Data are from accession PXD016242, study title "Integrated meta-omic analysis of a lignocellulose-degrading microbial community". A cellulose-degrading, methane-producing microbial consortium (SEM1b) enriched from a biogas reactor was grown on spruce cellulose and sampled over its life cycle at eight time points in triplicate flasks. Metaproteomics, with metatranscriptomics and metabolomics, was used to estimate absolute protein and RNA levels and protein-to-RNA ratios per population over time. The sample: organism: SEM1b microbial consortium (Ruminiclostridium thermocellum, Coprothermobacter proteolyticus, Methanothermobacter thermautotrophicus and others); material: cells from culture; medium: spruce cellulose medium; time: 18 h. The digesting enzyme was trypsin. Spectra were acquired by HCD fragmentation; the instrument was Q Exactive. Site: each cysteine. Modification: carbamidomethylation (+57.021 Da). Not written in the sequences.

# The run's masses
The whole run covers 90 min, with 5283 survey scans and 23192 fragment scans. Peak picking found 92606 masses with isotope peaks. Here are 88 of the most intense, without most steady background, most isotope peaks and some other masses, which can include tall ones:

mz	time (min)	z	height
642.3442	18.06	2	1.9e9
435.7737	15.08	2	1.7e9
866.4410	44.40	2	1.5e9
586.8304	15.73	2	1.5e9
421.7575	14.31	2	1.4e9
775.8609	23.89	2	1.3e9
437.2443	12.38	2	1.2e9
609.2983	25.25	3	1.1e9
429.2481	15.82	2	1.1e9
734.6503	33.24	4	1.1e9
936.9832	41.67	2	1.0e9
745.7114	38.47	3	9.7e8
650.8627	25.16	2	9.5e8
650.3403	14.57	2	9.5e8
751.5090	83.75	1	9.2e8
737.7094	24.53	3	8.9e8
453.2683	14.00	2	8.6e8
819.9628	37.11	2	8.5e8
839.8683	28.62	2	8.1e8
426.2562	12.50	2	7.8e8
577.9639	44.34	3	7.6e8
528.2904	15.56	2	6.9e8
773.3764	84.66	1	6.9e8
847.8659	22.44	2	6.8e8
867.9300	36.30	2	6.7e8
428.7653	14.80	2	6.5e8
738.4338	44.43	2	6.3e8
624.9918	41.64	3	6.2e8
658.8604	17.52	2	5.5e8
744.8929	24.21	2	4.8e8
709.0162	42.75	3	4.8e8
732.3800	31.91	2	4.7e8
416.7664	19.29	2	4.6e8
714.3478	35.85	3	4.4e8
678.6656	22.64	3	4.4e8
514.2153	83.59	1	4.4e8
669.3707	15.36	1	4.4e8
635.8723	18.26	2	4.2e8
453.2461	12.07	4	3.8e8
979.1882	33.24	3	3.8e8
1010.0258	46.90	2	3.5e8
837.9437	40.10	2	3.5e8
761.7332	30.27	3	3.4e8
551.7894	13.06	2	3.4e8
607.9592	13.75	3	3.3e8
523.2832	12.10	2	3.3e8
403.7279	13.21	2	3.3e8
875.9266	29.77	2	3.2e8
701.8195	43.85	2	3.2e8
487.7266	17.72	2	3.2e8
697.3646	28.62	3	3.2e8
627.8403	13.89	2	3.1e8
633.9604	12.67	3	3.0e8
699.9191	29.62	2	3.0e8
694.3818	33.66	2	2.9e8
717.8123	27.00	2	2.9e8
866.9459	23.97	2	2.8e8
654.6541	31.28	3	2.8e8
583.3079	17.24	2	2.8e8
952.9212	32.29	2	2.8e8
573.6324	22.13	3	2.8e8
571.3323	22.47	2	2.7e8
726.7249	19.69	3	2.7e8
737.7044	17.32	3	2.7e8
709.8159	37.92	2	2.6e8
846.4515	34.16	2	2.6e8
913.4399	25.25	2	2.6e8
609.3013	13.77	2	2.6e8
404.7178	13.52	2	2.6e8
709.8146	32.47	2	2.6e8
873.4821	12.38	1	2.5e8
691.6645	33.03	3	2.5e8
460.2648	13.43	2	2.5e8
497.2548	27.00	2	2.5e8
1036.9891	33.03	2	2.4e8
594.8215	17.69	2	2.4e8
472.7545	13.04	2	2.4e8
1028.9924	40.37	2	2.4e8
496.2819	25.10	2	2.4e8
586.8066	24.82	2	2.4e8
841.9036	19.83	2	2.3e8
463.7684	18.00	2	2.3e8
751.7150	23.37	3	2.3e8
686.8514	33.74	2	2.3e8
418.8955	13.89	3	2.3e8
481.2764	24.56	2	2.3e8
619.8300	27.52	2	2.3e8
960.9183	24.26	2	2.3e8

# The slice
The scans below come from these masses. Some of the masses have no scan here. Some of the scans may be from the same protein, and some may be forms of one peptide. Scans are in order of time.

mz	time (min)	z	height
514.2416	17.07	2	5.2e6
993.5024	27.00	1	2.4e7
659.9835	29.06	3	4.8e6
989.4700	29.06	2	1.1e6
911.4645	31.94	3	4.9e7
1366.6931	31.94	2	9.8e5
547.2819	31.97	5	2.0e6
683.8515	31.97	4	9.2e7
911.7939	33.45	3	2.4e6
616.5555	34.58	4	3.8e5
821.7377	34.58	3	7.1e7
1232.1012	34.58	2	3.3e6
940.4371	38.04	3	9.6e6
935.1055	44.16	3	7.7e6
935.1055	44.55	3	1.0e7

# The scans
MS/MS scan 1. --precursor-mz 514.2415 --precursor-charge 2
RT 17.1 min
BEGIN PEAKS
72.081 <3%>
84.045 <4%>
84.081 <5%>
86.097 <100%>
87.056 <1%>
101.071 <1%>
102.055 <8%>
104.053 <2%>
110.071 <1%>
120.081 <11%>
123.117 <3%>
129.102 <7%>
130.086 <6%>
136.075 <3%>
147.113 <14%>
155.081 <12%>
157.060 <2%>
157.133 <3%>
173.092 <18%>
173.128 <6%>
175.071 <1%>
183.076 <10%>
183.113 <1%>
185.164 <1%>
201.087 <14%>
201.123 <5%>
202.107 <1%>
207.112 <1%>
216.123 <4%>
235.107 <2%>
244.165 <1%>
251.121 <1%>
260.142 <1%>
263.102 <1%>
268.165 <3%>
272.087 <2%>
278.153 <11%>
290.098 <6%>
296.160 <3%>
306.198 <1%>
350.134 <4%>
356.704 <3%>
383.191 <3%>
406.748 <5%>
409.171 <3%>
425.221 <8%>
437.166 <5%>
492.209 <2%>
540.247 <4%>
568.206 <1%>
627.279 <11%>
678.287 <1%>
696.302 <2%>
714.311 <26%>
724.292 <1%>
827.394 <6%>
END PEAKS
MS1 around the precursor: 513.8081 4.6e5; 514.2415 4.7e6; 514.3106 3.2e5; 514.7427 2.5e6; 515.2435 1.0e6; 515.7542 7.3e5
Sequence: EALSSDFMK - 99%
Ion assignments: y1+ (147.11) | y2+ (278.15) | y3+ (425.22) | y4+ (540.25) | y5+ (627.28) | y6+ (714.31) | y7+ (827.39) | b2+ (201.09) | y1-H2O+ (129.10) | y1-NH3+ (130.09) | y2-H2O+ (260.14) | y6-H2O+ (696.30) | b2-H2O+ (183.08) | b3-H2O+ (296.16) | b4-H2O+ (383.19) | a1+ (102.06) | a2+ (173.09) | int SS-H2O (157.06) | int LS-CO (173.13) | int SS (175.07) | int LS-H2O (183.11) | int LS (201.12) | int DF-CO (235.11) | int DF (263.10) | int SSD-H2O (272.09) | int SSD (290.10) | int SDF (350.13) | int SSDF (437.17) | imm. E-H2O (84.05) | imm. K-NH3 (84.08) | imm. L/I (86.10) | imm. M (104.05) | imm. F (120.08)

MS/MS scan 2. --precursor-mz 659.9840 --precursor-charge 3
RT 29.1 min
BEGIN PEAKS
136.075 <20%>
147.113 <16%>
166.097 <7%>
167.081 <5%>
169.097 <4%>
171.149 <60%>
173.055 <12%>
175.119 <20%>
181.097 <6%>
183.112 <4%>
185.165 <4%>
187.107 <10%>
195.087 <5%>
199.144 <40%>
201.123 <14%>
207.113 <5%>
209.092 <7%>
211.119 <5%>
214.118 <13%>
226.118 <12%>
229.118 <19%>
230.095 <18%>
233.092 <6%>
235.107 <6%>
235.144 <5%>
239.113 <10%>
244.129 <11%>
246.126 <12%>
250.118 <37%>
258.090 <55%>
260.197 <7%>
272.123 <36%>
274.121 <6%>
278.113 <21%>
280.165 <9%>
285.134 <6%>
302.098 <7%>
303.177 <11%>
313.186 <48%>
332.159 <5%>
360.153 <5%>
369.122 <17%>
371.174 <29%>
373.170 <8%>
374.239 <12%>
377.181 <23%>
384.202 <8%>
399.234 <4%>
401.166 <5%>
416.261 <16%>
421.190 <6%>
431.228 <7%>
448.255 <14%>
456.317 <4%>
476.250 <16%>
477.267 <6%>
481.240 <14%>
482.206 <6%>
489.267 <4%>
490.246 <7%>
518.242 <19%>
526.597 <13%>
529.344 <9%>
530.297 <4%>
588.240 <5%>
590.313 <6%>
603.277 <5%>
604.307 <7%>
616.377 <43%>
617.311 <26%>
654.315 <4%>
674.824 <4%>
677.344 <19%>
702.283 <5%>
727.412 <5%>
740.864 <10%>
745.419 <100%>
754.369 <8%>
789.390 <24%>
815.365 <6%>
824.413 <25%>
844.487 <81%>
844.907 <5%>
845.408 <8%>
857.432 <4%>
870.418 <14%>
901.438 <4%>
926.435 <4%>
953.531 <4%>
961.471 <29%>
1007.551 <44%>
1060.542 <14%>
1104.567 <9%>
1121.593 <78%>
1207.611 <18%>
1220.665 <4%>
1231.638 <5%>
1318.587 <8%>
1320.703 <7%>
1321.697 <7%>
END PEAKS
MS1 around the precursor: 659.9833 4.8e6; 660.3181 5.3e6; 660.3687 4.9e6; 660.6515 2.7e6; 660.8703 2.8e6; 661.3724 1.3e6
Sequence: GDVEPCIFVHFSTDNIK - 99%
Ion assignments: y1+ (147.11) | y2+ (260.20) | y3+ (374.24) | y4+ (489.27) | y5+ (590.31) | y6+ (677.34) | y7+ (824.41) | y8+ (961.47) | y8++ (481.24) | y9+ (1060.54) | y10+ (1207.61) | y10++ (604.31) | y11+ (1320.70) | y12++ (740.86) | y13++ (789.39) | b2+ (173.06) | b3+ (272.12) | b4+ (401.17) | y14-H2O++ (844.91) | a3+ (244.13) | a4+ (373.17) | y14-H2O++ isotope (845.41) | y11+ isotope (1321.70)
Likely co-fragmented peptide: VVNYVESILQR/2 at m/z 660.37, with y1+ (175.12) | b2+ (199.14) | y2+ (303.18) | b3+ (313.19) | y3+ (416.26) | b4+ (476.25) | y4+ (529.34) | y5+ (616.38) | y6+ (745.42) | y7+ (844.49) | y8+ (1007.55) | y9+ (1121.59) | y10+ (1220.67)

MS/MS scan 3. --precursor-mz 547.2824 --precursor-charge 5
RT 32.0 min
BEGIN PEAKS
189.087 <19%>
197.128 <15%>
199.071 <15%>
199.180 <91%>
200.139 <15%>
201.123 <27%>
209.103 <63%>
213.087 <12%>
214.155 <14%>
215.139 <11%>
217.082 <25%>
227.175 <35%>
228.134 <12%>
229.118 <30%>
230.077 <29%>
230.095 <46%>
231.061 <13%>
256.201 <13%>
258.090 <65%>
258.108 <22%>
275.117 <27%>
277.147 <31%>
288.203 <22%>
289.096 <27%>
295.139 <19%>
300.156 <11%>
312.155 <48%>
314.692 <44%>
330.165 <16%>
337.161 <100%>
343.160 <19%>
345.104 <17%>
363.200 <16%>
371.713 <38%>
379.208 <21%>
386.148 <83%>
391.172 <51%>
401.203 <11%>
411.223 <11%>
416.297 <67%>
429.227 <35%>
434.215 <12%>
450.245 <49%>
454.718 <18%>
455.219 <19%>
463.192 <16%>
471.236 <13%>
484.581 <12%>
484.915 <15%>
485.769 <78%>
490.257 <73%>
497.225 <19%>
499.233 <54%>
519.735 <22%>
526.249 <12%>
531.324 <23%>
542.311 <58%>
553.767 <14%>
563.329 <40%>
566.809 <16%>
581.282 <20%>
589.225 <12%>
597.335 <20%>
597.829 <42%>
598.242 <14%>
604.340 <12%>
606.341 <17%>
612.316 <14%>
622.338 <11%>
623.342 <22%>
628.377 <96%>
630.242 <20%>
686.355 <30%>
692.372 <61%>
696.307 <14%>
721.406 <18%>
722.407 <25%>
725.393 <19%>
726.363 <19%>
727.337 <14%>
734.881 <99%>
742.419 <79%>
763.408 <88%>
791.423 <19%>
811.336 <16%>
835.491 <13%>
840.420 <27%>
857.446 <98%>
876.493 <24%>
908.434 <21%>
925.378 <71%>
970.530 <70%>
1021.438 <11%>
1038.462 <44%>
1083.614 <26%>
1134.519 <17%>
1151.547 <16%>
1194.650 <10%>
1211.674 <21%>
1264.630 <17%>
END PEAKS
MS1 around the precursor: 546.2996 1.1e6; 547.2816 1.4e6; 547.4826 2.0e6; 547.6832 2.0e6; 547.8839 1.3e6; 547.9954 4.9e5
Sequence: AHQPFDDNLLLPCQIIDNPDKLR - 99%
Ion assignments: y2+ (288.20) | y3+ (416.30) | y4+ (531.32) | y5+ (628.38) | y5++ (314.69) | y6+ (742.42) | y6++ (371.71) | y7+ (857.45) | y7++ (429.23) | y8+ (970.53) | y8++ (485.77) | y9+ (1083.61) | y9++ (542.31) | y10+ (1211.67) | y10++ (606.34) | y11++ (686.36) | y12++ (734.88) | y12+++ (490.26) | y13++ (791.42) | b2+ (209.10) | b3+ (337.16) | b4+ (434.22) | b5+ (581.28) | b6+ (696.31) | b7+ (811.34) | b8+ (925.38) | b8++ (463.19) | b9+ (1038.46) | b9++ (519.74) | b10+ (1151.55) | b11+ (1264.63) | y3-NH3++ (200.14) | y6-NH3+ (725.39) | y6-NH3++ (363.20) | y7-NH3+ (840.42) | y10-NH3+ (1194.65) | y10-H2O++ (597.34) | y10-NH3++ (597.83) | y12-NH3++ (726.36) | b9-NH3+ (1021.44) | b10-NH3+ (1134.52) | int LL-CO (199.18) | int ID-CO (201.12) | int PD (213.09) | int LL (227.18) | int NL (228.13) | int ID (229.12) | int DN (230.08) | int PC-CO (230.10) | int DD (231.06) | int PC (258.09) | int CQ (289.10) | int DNL (343.16) | int DDN (345.10) | int PCQ (386.15) | int LPCQ (499.23) | int PFDDN (589.23) | int PCQII (612.32)

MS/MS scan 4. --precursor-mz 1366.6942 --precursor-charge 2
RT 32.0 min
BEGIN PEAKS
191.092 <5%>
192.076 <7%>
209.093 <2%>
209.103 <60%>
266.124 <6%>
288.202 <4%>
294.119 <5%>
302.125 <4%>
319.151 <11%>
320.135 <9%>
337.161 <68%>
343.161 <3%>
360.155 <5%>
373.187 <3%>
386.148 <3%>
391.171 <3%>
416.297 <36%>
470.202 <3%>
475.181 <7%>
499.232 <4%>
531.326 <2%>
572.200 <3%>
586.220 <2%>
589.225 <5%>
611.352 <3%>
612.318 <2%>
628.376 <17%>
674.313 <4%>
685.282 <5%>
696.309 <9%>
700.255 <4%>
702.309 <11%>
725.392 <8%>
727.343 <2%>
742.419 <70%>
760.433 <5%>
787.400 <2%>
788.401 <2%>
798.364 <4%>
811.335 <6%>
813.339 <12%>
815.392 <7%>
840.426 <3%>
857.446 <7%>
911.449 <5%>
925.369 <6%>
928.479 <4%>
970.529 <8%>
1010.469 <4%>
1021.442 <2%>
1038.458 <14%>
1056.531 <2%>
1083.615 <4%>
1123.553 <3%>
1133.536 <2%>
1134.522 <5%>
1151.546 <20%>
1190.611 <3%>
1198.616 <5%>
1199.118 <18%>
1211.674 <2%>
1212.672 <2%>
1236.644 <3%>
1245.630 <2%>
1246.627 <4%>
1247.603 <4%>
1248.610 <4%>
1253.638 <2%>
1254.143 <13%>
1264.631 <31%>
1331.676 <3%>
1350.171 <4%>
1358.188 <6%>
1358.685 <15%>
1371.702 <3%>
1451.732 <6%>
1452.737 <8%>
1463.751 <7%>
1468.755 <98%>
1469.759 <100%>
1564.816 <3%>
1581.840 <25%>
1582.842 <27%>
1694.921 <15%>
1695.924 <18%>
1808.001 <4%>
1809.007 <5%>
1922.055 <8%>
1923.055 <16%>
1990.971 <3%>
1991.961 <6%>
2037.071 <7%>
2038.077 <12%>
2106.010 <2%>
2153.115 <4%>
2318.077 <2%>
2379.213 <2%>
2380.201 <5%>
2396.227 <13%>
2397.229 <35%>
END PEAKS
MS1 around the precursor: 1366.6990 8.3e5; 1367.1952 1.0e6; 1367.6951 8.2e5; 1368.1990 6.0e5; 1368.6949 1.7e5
The same neutral mass as scan 3, in a different charge state and at about the same time. Recurring here: that scan's y3+, y4+, y5+, y6+, y7+, y8+, y9+ and y10+.
Sequence: AHQPFDDNLLLPCQIIDNPDKLR - 99%
Ion assignments: y2+ (288.20) | y3+ (416.30) | y4+ (531.33) | y5+ (628.38) | y6+ (742.42) | y7+ (857.45) | y8+ (970.53) | y9+ (1083.62) | y10+ (1211.67) | y11+ (1371.70) | y12+ (1468.76) | y13+ (1581.84) | y14+ (1694.92) | y15+ (1808.00) | y16+ (1922.06) | y17+ (2037.07) | y20+ (2396.23) | y20++ (1198.62) | b2+ (209.10) | b3+ (337.16) | b6+ (696.31) | b7+ (811.34) | b9+ (1038.46) | b10+ (1151.55) | b11+ (1264.63) | b17+ (1990.97) | y5-NH3+ (611.35) | y6-NH3+ (725.39) | y7-NH3+ (840.43) | y12-NH3+ (1451.73) | y13-NH3+ (1564.82) | y20-NH3+ (2379.21) | y21-H2O++ (1253.64) | b2-H2O+ (191.09) | b3-H2O+ (319.15) | b3-NH3+ (320.14) | b9-NH3+ (1021.44) | b10-H2O+ (1133.54) | b10-NH3+ (1134.52) | b11-H2O+ (1246.63) | b11-NH3+ (1247.60) | a9+ (1010.47) | a10+ (1123.55) | prec-NH3++ (1358.19) | int HQ (266.12) | int DNL (343.16) | int PFD (360.16) | int QPF (373.19) | int PCQ (386.15) | int PFDD (475.18) | int LPCQ (499.23) | int PFDDN (589.23) | int PCQII (612.32) | int PFDDNL (702.31) | int PCQIID (727.34) | y10+ isotope (1212.67) | b11-NH3+ isotope (1248.61) | prec-NH3++ isotope (1358.69) | y12-NH3+ isotope (1452.74) | y12+ isotope (1469.76) | y13+ isotope (1582.84) | y14+ isotope (1695.92) | y15+ isotope (1809.01) | y16+ isotope (1923.06) | b17+ isotope (1991.96) | y17+ isotope (2038.08) | y20-NH3+ isotope (2380.20) | y20+ isotope (2397.23)

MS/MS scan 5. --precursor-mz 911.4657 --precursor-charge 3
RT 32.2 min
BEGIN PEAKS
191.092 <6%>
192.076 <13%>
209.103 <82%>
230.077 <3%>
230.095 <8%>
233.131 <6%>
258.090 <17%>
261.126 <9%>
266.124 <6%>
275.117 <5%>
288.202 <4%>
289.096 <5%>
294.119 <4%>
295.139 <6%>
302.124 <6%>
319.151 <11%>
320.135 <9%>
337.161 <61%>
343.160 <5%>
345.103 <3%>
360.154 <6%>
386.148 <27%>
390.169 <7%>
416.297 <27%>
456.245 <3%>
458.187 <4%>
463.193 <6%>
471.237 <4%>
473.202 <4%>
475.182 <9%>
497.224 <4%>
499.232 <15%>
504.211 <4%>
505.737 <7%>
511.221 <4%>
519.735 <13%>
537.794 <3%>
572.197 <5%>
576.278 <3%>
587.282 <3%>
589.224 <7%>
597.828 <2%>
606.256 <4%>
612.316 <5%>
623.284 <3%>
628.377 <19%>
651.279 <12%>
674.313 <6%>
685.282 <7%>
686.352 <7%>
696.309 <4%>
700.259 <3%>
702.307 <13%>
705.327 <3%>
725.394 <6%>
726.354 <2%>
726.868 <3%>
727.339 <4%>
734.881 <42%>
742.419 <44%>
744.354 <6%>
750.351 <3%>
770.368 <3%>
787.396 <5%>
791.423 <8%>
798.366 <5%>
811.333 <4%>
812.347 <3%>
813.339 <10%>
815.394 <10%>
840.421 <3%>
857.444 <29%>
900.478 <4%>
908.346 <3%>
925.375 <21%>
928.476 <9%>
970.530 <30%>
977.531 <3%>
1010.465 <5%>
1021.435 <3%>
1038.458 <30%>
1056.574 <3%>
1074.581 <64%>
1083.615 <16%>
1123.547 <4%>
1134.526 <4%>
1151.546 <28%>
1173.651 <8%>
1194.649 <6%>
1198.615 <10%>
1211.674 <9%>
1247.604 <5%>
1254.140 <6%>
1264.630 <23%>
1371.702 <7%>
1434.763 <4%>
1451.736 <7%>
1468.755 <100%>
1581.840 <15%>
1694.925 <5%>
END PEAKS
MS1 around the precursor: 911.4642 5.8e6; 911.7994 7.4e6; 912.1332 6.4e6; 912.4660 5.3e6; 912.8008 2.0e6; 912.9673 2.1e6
Same neutral mass as scan 3, at another charge and at about the same time. Shared peaks include that scan's y6+, y7+, y8+, y9+, y10+, y11++, y12++ and y13++.
Sequence: AHQPFDDNLLLPCQIIDNPDKLR - 99%
Ion assignments: y2+ (288.20) | y3+ (416.30) | y5+ (628.38) | y6+ (742.42) | y7+ (857.44) | y8+ (970.53) | y9+ (1083.62) | y10+ (1211.67) | y11+ (1371.70) | y11++ (686.35) | y12+ (1468.76) | y12++ (734.88) | y13+ (1581.84) | y13++ (791.42) | y14+ (1694.93) | y20++ (1198.62) | b2+ (209.10) | b3+ (337.16) | b6+ (696.31) | b7+ (811.33) | b8+ (925.38) | b8++ (463.19) | b9+ (1038.46) | b9++ (519.74) | b10+ (1151.55) | b10++ (576.28) | b11+ (1264.63) | y6-NH3+ (725.39) | y7-NH3+ (840.42) | y10-NH3+ (1194.65) | y10-NH3++ (597.83) | y12-NH3+ (1451.74) | y21-NH3++ (1254.14) | b2-H2O+ (191.09) | b3-H2O+ (319.15) | b3-NH3+ (320.14) | b8-NH3+ (908.35) | b9-NH3+ (1021.44) | b9-NH3++ (511.22) | b10-NH3+ (1134.53) | b11-NH3+ (1247.60) | a9+ (1010.47) | a10+ (1123.55) | int DN (230.08) | int PC-CO (230.10) | int PC (258.09) | int HQ (266.12) | int CQ (289.10) | int DNL (343.16) | int DDN (345.10) | int PFD (360.15) | int PCQ (386.15) | int DNLL (456.25) | int DDNL (458.19) | int PFDD (475.18) | int LPCQ (499.23) | int PFDDN (589.22) | int PCQII (612.32) | int PFDDNL (702.31) | int PCQIID (727.34)

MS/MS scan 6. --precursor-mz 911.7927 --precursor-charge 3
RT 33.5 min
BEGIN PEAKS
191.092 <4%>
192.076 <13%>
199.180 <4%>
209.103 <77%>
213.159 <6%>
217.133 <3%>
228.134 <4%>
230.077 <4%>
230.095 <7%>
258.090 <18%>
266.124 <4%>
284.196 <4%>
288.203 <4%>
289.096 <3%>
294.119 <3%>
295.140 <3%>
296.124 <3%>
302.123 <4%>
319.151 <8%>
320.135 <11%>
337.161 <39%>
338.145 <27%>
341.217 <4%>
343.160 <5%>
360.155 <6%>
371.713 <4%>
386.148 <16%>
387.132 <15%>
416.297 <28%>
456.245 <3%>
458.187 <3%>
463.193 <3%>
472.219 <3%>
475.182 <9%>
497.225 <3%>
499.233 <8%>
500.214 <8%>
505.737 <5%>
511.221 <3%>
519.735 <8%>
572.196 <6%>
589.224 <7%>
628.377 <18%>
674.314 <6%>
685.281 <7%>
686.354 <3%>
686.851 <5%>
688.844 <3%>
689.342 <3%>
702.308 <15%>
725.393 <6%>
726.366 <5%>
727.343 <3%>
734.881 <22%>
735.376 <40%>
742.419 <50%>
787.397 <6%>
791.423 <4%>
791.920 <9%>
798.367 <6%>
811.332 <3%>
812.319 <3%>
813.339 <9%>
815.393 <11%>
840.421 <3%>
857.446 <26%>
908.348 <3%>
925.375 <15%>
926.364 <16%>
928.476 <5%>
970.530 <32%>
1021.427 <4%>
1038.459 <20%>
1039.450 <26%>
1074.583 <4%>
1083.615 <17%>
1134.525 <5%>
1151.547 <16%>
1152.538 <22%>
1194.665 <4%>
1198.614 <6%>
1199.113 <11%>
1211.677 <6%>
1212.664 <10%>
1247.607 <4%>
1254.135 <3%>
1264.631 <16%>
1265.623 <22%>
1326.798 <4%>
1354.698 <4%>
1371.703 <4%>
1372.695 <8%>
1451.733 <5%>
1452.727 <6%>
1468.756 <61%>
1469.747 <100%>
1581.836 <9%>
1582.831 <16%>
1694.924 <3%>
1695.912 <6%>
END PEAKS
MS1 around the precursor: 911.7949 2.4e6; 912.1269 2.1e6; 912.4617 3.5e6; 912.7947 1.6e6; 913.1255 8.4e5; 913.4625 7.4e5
Sequence: AHQPFDDNLLLPCQ(deam)IIDNPDKLR - 50%; else AHQPFDDNLLLPCQIIDNPDKLR picked at isotope +1 - 45%
Ion assignments (first sequence): y2+ (288.20) | y3+ (416.30) | y5+ (628.38) | y6+ (742.42) | y6++ (371.71) | y7+ (857.45) | y8+ (970.53) | y9+ (1083.62) | y10+ (1212.66) | y11+ (1372.70) | y11++ (686.85) | y12+ (1469.75) | y12++ (735.38) | y13+ (1582.83) | y13++ (791.92) | y14+ (1695.91) | y20++ (1199.11) | b2+ (209.10) | b3+ (337.16) | b7+ (811.33) | b8+ (925.38) | b8++ (463.19) | b9+ (1038.46) | b9++ (519.74) | b10+ (1151.55) | b11+ (1264.63) | y6-NH3+ (725.39) | y7-NH3+ (840.42) | y12-H2O+ (1451.73) | y12-NH3+ (1452.73) | y12-H2O++ (726.37) | y21-H2O++ (1254.14) | b2-H2O+ (191.09) | b3-H2O+ (319.15) | b3-NH3+ (320.14) | b8-NH3+ (908.35) | b9-NH3+ (1021.43) | b9-NH3++ (511.22) | b10-NH3+ (1134.53) | b11-NH3+ (1247.61) | int NL (228.13) | int DN (230.08) | int PC-CO (230.10) | int PC (258.09) | int HQ (266.12) | int NLL (341.22) | int DNL (343.16) | int PFD (360.16) | int PCQ(deam) (387.13) | int DNLL (456.25) | int DDNL (458.19) | int PFDD (475.18) | int LPCQ(deam) (500.21) | int PFDDN (589.22) | int PFDDNL (702.31)

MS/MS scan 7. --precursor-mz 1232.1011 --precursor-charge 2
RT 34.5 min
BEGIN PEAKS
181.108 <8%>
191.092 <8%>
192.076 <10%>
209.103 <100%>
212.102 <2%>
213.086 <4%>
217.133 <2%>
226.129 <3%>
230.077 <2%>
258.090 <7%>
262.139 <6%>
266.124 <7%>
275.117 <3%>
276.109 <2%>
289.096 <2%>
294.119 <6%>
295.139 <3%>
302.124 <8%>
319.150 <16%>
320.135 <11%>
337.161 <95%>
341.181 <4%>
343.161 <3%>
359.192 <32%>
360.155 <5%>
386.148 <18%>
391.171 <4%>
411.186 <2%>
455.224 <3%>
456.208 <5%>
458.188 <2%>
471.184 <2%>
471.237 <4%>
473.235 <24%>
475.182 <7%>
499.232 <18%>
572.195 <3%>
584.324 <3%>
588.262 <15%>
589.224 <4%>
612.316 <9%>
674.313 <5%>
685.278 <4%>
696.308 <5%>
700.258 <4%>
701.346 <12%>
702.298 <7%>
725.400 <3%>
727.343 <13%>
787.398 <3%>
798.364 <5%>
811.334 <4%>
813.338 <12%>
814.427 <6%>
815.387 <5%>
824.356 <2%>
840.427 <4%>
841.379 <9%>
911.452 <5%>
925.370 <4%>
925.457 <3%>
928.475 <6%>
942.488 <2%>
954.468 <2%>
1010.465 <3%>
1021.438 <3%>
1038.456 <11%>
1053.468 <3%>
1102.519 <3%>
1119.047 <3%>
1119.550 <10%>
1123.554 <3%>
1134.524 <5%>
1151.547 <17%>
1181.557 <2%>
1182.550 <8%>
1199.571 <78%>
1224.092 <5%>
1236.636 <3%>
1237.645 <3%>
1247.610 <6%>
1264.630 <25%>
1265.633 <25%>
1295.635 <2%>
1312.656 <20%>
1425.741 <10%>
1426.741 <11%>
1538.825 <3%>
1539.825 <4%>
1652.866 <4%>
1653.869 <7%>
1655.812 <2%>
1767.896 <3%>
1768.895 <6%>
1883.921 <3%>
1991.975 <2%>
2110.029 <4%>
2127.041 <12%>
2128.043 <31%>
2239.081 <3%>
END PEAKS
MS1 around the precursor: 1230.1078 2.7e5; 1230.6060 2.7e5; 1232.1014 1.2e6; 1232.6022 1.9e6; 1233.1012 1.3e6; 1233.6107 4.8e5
Compared with scan 4, the neutral mass is about 269.19 Da lighter. Shared peaks include that scan's b2+, b3+, b6+, b7+, b9+, b10+ and b11+. Moved by the same mass: scan 4's y4+ to 262.14 (y2+ here), y5+ to 359.19 (y3+ here), y6+ to 473.24 (y4+ here), y7+ to 588.26 (y5+ here), y8+ to 701.35 (y6+ here).
Sequence: AHQPFDDNLLLPCQIIDNPDK - 99%
Ion assignments: y2+ (262.14) | y3+ (359.19) | y4+ (473.24) | y5+ (588.26) | y6+ (701.35) | y7+ (814.43) | y8+ (942.49) | y9+ (1102.52) | y10+ (1199.57) | y11+ (1312.66) | y12+ (1425.74) | y13+ (1538.83) | y14+ (1652.87) | y15+ (1767.90) | y18+ (2127.04) | b2+ (209.10) | b3+ (337.16) | b6+ (696.31) | b7+ (811.33) | b8+ (925.37) | b9+ (1038.46) | b10+ (1151.55) | b11+ (1264.63) | y3-H2O+ (341.18) | y4-H2O+ (455.22) | y4-NH3+ (456.21) | y8-NH3+ (925.46) | y10-H2O+ (1181.56) | y10-NH3+ (1182.55) | y11-NH3+ (1295.64) | y18-NH3+ (2110.03) | y19-H2O++ (1119.05) | y19-NH3++ (1119.55) | b2-H2O+ (191.09) | b3-H2O+ (319.15) | b3-NH3+ (320.14) | b9-NH3+ (1021.44) | b10-NH3+ (1134.52) | b11-NH3+ (1247.61) | a2+ (181.11) | a9+ (1010.47) | a10+ (1123.55) | a11+ (1236.64) | int NP (212.10) | int PD (213.09) | int DN (230.08) | int PC (258.09) | int HQ (266.12) | int CQ (289.10) | int DNL (343.16) | int PFD (360.16) | int PCQ (386.15) | int DDNL (458.19) | int PFDD (475.18) | int LPCQ (499.23) | int PFDDN (589.22) | int PCQII (612.32) | int PCQIID (727.34) | a11+ isotope (1237.65) | b11+ isotope (1265.63) | y12+ isotope (1426.74) | y13+ isotope (1539.83) | y14+ isotope (1653.87) | y15+ isotope (1768.90) | y18+ isotope (2128.04)

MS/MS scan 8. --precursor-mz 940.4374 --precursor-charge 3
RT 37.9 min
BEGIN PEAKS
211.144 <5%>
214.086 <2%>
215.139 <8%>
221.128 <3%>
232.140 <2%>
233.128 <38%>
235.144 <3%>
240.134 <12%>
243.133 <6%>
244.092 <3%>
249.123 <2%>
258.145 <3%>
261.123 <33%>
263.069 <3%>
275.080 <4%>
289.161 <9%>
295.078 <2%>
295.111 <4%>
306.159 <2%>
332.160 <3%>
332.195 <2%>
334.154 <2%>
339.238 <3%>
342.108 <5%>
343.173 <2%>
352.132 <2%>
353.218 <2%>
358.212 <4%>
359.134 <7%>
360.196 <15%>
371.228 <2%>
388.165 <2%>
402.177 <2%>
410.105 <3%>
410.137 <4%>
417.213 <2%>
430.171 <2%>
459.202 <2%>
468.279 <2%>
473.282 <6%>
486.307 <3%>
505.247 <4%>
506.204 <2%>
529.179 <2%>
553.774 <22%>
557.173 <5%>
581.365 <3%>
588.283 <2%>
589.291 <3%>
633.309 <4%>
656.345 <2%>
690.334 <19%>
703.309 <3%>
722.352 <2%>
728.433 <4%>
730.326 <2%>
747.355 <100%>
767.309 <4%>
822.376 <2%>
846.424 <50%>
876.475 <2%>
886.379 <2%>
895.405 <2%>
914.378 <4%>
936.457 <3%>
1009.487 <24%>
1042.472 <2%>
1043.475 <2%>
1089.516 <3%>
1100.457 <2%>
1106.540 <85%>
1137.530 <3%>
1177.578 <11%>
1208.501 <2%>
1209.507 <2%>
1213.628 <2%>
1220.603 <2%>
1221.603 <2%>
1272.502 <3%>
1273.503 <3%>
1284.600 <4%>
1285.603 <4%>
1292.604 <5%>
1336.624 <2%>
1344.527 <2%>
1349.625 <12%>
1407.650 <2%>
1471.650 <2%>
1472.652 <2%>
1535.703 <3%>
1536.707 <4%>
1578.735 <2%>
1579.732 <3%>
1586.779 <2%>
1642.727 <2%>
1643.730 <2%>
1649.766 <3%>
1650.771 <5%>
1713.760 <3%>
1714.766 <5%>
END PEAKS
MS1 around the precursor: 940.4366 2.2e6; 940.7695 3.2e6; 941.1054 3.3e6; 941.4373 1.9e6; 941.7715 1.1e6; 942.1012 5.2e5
Sequence: LEKPLFM(ox)M(ox)DFWGDAPYVGGCIAGGR - 99%
Ion assignments: y2+ (232.14) | y3+ (289.16) | y4+ (360.20) | y5+ (473.28) | y6+ (633.31) | y7+ (690.33) | y8+ (747.36) | y9+ (846.42) | y10+ (1009.49) | y10++ (505.25) | y11+ (1106.54) | y11++ (553.77) | y12+ (1177.58) | y12++ (589.29) | y13+ (1292.60) | y14+ (1349.63) | y15+ (1535.70) | b2+ (243.13) | b3+ (371.23) | b4+ (468.28) | b5+ (581.37) | b6+ (728.43) | b9+ (1137.53) | b10+ (1284.60) | b13+ (1642.73) | b14+ (1713.76) | y4-NH3+ (343.17) | y8-NH3+ (730.33) | y11-NH3+ (1089.52) | b3-H2O+ (353.22) | b10-CH4SO+ (1220.60) | b13-CH4SO+ (1578.74) | b14-CH4SO+ (1649.77) | a2+ (215.14) | int PL (211.14) | int PY-CO (233.13) | int EK-H2O (240.13) | int GDA (244.09) | int EK (258.15) | int PY (261.12) | int M(ox)D (263.07) | int GGC (275.08) | int M(ox)M(ox) (295.08) | int FM(ox) (295.11) | int FW-CO (306.16) | int APY (332.16) | int FW (334.15) | int KPL (339.24) | int PLF (358.21) | int WGD (359.13) | int GGCI (388.17) | int GCIA (402.18) | int M(ox)M(ox)D (410.11) | int M(ox)DF (410.14) | int PYVG (417.21) | int WGDA (430.17) | int KPLF (486.31) | int DFWG (506.20) | int FM(ox)M(ox)D (557.17) | int PLFM(ox)M(ox)D (767.31) | b10-CH4SO+ isotope (1221.60) | b10+ isotope (1285.60) | y15+ isotope (1536.71) | b13-CH4SO+ isotope (1579.73) | b13+ isotope (1643.73) | b14-CH4SO+ isotope (1650.77) | b14+ isotope (1714.77)

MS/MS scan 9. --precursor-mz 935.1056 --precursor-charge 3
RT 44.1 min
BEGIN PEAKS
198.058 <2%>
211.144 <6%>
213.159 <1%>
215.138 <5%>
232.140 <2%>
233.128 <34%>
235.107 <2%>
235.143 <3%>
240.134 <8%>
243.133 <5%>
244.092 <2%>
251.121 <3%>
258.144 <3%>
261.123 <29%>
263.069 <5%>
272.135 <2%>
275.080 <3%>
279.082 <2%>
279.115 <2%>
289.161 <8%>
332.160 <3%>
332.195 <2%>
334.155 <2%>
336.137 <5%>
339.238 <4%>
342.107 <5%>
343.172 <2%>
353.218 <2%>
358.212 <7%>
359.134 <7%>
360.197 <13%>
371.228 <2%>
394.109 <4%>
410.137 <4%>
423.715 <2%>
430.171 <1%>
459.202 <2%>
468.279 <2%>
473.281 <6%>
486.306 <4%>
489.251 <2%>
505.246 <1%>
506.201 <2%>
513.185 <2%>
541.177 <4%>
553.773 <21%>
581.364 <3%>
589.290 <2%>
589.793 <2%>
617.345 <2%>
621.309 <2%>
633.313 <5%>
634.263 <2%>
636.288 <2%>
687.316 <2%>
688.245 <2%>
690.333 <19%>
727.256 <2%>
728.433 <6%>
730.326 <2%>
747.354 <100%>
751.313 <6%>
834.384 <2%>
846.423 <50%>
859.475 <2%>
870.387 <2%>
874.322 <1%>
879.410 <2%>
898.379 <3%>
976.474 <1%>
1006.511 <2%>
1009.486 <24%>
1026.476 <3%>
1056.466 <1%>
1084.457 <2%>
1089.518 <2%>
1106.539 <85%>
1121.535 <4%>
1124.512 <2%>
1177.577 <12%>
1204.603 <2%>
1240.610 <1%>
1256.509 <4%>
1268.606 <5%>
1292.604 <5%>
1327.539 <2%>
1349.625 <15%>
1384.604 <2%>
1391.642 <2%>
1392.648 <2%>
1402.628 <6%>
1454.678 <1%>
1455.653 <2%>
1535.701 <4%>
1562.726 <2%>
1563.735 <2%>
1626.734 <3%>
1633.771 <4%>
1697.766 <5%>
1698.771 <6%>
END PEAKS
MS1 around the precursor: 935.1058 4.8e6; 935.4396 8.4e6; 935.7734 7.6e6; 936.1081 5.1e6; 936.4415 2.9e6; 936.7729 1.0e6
Compared with scan 8, the neutral mass is about 16.00 Da lighter. The peaks in common include scan 8's y10++, y11+, y11++, y12+, y12++, y13+, y14+ and y15+. Shifted by that mass: scan 8's b9+ to 1121.54, b10+ to 1268.61, b13+ to 1626.73, b14+ to 1697.77.
Sequence: LEKPLFMM(ox)DFWGDAPYVGGCIAGGR - 95%; else LEKPLFM(ox)MDFWGDAPYVGGCIAGGR - 5%
Ion assignments (first sequence): y2+ (232.14) | y3+ (289.16) | y4+ (360.20) | y5+ (473.28) | y6+ (633.31) | y7+ (690.33) | y8+ (747.35) | y9+ (846.42) | y9++ (423.72) | y10+ (1009.49) | y10++ (505.25) | y11+ (1106.54) | y11++ (553.77) | y12+ (1177.58) | y12++ (589.29) | y13+ (1292.60) | y14+ (1349.63) | y15+ (1535.70) | b2+ (243.13) | b3+ (371.23) | b4+ (468.28) | b5+ (581.36) | b6+ (728.43) | b7+ (859.48) | b8+ (1006.51) | b9+ (1121.54) | b10+ (1268.61) | b11+ (1454.68) | b13+ (1626.73) | b14+ (1697.77) | y3-NH3+ (272.14) | y4-NH3+ (343.17) | y8-NH3+ (730.33) | y11-NH3+ (1089.52) | b3-H2O+ (353.22) | b10-CH4SO+ (1204.60) | b13-CH4SO+ (1562.73) | b14-CH4SO+ (1633.77) | a2+ (215.14) | a10+ (1240.61) | int PL (211.14) | int PY-CO (233.13) | int EK-H2O (240.13) | int GDA (244.09) | int FM-CO (251.12) | int EK (258.14) | int PY (261.12) | int M(ox)D (263.07) | int GGC (275.08) | int MM(ox) (279.08) | int FM (279.12) | int APY (332.16) | int FW (334.16) | int KPL (339.24) | int PLF (358.21) | int WGD (359.13) | int MM(ox)D (394.11) | int M(ox)DF (410.14) | int WGDA (430.17) | int KPLF (486.31) | int PLFM (489.25) | int DFWG (506.20) | int FMM(ox)D (541.18) | int PYVGGC (634.26) | int PLFMM(ox) (636.29) | int PLFMM(ox)D (751.31) | y12++ isotope (589.79) | b13-CH4SO+ isotope (1563.74) | b14+ isotope (1698.77)

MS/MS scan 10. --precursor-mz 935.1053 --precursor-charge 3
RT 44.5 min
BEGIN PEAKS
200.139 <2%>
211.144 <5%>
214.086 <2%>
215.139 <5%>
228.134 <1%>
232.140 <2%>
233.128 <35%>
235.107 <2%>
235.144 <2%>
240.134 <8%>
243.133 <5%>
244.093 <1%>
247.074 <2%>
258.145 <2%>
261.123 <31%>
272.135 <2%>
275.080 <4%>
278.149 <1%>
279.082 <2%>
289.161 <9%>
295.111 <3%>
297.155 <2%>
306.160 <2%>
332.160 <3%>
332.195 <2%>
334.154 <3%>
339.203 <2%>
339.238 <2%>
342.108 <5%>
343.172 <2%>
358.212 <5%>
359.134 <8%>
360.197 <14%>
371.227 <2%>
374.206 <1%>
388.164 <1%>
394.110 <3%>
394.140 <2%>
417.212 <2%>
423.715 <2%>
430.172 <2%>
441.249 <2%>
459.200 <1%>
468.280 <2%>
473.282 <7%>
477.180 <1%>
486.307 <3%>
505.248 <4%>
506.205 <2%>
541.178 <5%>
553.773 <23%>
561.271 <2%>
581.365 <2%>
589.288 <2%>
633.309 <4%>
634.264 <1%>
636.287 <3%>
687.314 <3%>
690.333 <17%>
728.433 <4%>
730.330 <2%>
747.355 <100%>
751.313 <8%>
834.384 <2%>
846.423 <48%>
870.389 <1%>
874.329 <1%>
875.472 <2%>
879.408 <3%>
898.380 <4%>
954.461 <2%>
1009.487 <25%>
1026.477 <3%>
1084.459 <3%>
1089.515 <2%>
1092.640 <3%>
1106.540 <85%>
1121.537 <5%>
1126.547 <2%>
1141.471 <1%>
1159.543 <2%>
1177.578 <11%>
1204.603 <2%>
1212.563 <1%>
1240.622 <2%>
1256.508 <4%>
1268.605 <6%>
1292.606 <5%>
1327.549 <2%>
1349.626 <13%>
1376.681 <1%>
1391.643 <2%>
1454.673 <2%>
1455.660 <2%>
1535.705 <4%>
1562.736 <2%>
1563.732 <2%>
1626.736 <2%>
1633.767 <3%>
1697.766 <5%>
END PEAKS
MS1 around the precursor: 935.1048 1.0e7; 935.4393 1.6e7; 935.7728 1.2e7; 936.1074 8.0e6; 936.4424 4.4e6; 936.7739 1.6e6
The same precursor as scan 9 and at about the same time. A modification may sit on another residue here, which would move the fragments between the two sites. Shared peaks include scan 9's y10++, y11+, y11++, y12+, y12++, y13+, y14+ and y15+.
Sequence: LEKPLFM(ox)MDFWGDAPYVGGCIAGGR - 90%; else LEKPLFMM(ox)DFWGDAPYVGGCIAGGR - 5%
Ion assignments (first sequence): y2+ (232.14) | y3+ (289.16) | y4+ (360.20) | y5+ (473.28) | y6+ (633.31) | y7+ (690.33) | y8+ (747.36) | y9+ (846.42) | y9++ (423.72) | y10+ (1009.49) | y10++ (505.25) | y11+ (1106.54) | y11++ (553.77) | y12+ (1177.58) | y12++ (589.29) | y13+ (1292.61) | y14+ (1349.63) | y15+ (1535.71) | b2+ (243.13) | b3+ (371.23) | b4+ (468.28) | b5+ (581.37) | b6+ (728.43) | b7+ (875.47) | b9+ (1121.54) | b9++ (561.27) | b10+ (1268.61) | b11+ (1454.67) | b13+ (1626.74) | b14+ (1697.77) | y3-NH3+ (272.14) | y4-NH3+ (343.17) | y8-NH3+ (730.33) | y11-NH3+ (1089.52) | b10-CH4SO+ (1204.60) | b13-CH4SO+ (1562.74) | b14-CH4SO+ (1633.77) | a2+ (215.14) | int PL (211.14) | int PY-CO (233.13) | int EK-H2O (240.13) | int GDA (244.09) | int MD (247.07) | int EK (258.15) | int PY (261.12) | int GGC (275.08) | int M(ox)M (279.08) | int FM(ox) (295.11) | int FW-CO (306.16) | int APY (332.16) | int FW (334.15) | int KPL (339.24) | int PLF (358.21) | int WGD (359.13) | int GGCI (388.16) | int M(ox)MD (394.11) | int MDF (394.14) | int PYVG (417.21) | int WGDA (430.17) | int KPLF (486.31) | int DFWG (506.21) | int FM(ox)MD (541.18) | int PYVGGC (634.26) | int PLFM(ox)M (636.29) | int PLFM(ox)MD (751.31) | b13-CH4SO+ isotope (1563.73)

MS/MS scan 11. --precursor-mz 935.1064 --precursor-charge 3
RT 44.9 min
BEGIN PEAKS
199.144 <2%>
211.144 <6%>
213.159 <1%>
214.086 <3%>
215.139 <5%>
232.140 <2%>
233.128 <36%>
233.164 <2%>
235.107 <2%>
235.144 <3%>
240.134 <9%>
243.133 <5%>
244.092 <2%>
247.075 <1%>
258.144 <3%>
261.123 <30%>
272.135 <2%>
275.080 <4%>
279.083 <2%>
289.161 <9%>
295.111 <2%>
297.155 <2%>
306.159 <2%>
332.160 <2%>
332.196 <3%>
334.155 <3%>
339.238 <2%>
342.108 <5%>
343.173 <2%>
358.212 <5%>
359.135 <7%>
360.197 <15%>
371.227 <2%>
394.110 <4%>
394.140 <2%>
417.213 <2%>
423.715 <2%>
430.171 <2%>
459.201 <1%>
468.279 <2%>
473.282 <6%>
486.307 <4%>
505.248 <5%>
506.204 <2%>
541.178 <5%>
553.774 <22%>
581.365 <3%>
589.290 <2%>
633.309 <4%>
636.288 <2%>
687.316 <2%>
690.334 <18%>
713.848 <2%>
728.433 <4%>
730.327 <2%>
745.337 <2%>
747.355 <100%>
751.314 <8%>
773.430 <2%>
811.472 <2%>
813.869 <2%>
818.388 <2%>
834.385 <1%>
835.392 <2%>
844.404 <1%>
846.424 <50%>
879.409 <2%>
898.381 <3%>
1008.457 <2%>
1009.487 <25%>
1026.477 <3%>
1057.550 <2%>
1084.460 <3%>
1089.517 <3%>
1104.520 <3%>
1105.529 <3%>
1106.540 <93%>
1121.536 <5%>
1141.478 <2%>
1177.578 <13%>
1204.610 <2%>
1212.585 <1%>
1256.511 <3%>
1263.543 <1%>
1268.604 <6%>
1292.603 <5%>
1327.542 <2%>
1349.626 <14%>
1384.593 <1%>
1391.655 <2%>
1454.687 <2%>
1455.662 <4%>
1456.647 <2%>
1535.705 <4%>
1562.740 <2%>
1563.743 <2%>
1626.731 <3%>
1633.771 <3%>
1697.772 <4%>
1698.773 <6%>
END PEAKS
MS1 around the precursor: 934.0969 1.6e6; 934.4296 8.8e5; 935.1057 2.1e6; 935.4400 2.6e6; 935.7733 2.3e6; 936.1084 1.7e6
Same precursor as scan 9. A modification may sit on another residue here, which would move the fragments between the two sites. Recurring here: that scan's y10++, y11+, y11++, y12+, y12++, y13+, y14+ and y15+.
Sequence: LEKPLFM(ox)MDFWGDAPYVGGCIAGGR - 60%; else LEKPLFMM(ox)DFWGDAPYVGGCIAGGR - 40%
Ion assignments (first sequence): y2+ (232.14) | y3+ (289.16) | y4+ (360.20) | y5+ (473.28) | y6+ (633.31) | y7+ (690.33) | y8+ (747.36) | y9+ (846.42) | y9++ (423.72) | y10+ (1009.49) | y10++ (505.25) | y11+ (1106.54) | y11++ (553.77) | y12+ (1177.58) | y12++ (589.29) | y13+ (1292.60) | y14+ (1349.63) | y15+ (1535.71) | b2+ (243.13) | b3+ (371.23) | b4+ (468.28) | b5+ (581.37) | b6+ (728.43) | b9+ (1121.54) | b10+ (1268.60) | b11+ (1454.69) | b13+ (1626.73) | b13++ (813.87) | b14+ (1697.77) | y3-NH3+ (272.14) | y4-NH3+ (343.17) | y8-NH3+ (730.33) | y11-NH3+ (1089.52) | b7-CH4SO+ (811.47) | b10-CH4SO+ (1204.61) | b13-CH4SO+ (1562.74) | b14-CH4SO+ (1633.77) | a2+ (215.14) | int PL (211.14) | int PY-CO (233.13) | int EK-H2O (240.13) | int GDA (244.09) | int MD (247.08) | int EK (258.14) | int PY (261.12) | int GGC (275.08) | int M(ox)M (279.08) | int FM(ox) (295.11) | int FW-CO (306.16) | int APY (332.16) | int FW (334.16) | int KPL (339.24) | int PLF (358.21) | int WGD (359.14) | int M(ox)MD (394.11) | int MDF (394.14) | int PYVG (417.21) | int WGDA (430.17) | int KPLF (486.31) | int DFWG (506.20) | int FM(ox)MD (541.18) | int PLFM(ox)M (636.29) | int PLFM(ox)MD (751.31) | b13-CH4SO+ isotope (1563.74) | b14+ isotope (1698.77)

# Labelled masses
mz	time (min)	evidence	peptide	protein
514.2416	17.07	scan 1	EALSSDFMK	Fe-S oxidoreductase (B5Y9U8)
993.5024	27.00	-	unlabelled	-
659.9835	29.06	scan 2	GDVEPCIFVHFSTDNIK	Fe-S oxidoreductase (B5Y9U8)
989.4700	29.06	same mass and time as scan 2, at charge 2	GDVEPCIFVHFSTDNIK	Fe-S oxidoreductase (B5Y9U8)
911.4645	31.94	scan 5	AHQPFDDNLLLPCQIIDNPDKLR	Fe-S oxidoreductase (B5Y9U8)
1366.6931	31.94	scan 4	AHQPFDDNLLLPCQIIDNPDKLR	Fe-S oxidoreductase (B5Y9U8)
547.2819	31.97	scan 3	AHQPFDDNLLLPCQIIDNPDKLR	Fe-S oxidoreductase (B5Y9U8)
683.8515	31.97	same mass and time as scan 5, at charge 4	AHQPFDDNLLLPCQIIDNPDKLR	Fe-S oxidoreductase (B5Y9U8)
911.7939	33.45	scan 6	AHQPFDDNLLLPCQ(deam)IIDNPDKLR (uncertain)	Fe-S oxidoreductase (B5Y9U8)
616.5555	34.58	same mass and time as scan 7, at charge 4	AHQPFDDNLLLPCQIIDNPDK	Fe-S oxidoreductase (B5Y9U8)
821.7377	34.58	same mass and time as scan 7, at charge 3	AHQPFDDNLLLPCQIIDNPDK	Fe-S oxidoreductase (B5Y9U8)
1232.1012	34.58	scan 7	AHQPFDDNLLLPCQIIDNPDK	Fe-S oxidoreductase (B5Y9U8)
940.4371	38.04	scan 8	LEKPLFM(ox)M(ox)DFWGDAPYVGGCIAGGR	Fe-S oxidoreductase (B5Y9U8)
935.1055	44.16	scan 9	LEKPLFMM(ox)DFWGDAPYVGGCIAGGR (site uncertain)	Fe-S oxidoreductase (B5Y9U8)
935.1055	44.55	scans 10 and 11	LEKPLFM(ox)MDFWGDAPYVGGCIAGGR (site uncertain)	Fe-S oxidoreductase (B5Y9U8)

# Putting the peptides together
- Scans 1, 2, 3, 4, 5, 6, 7, 8, 9, 10 and 11: 5 peptides of Fe-S oxidoreductase (COPRO5265_1239, B5Y9U8, Coprothermobacter proteolyticus). These scans cover residues 309-333, 342-358, 364-372 and 376-398 of its 477 residues.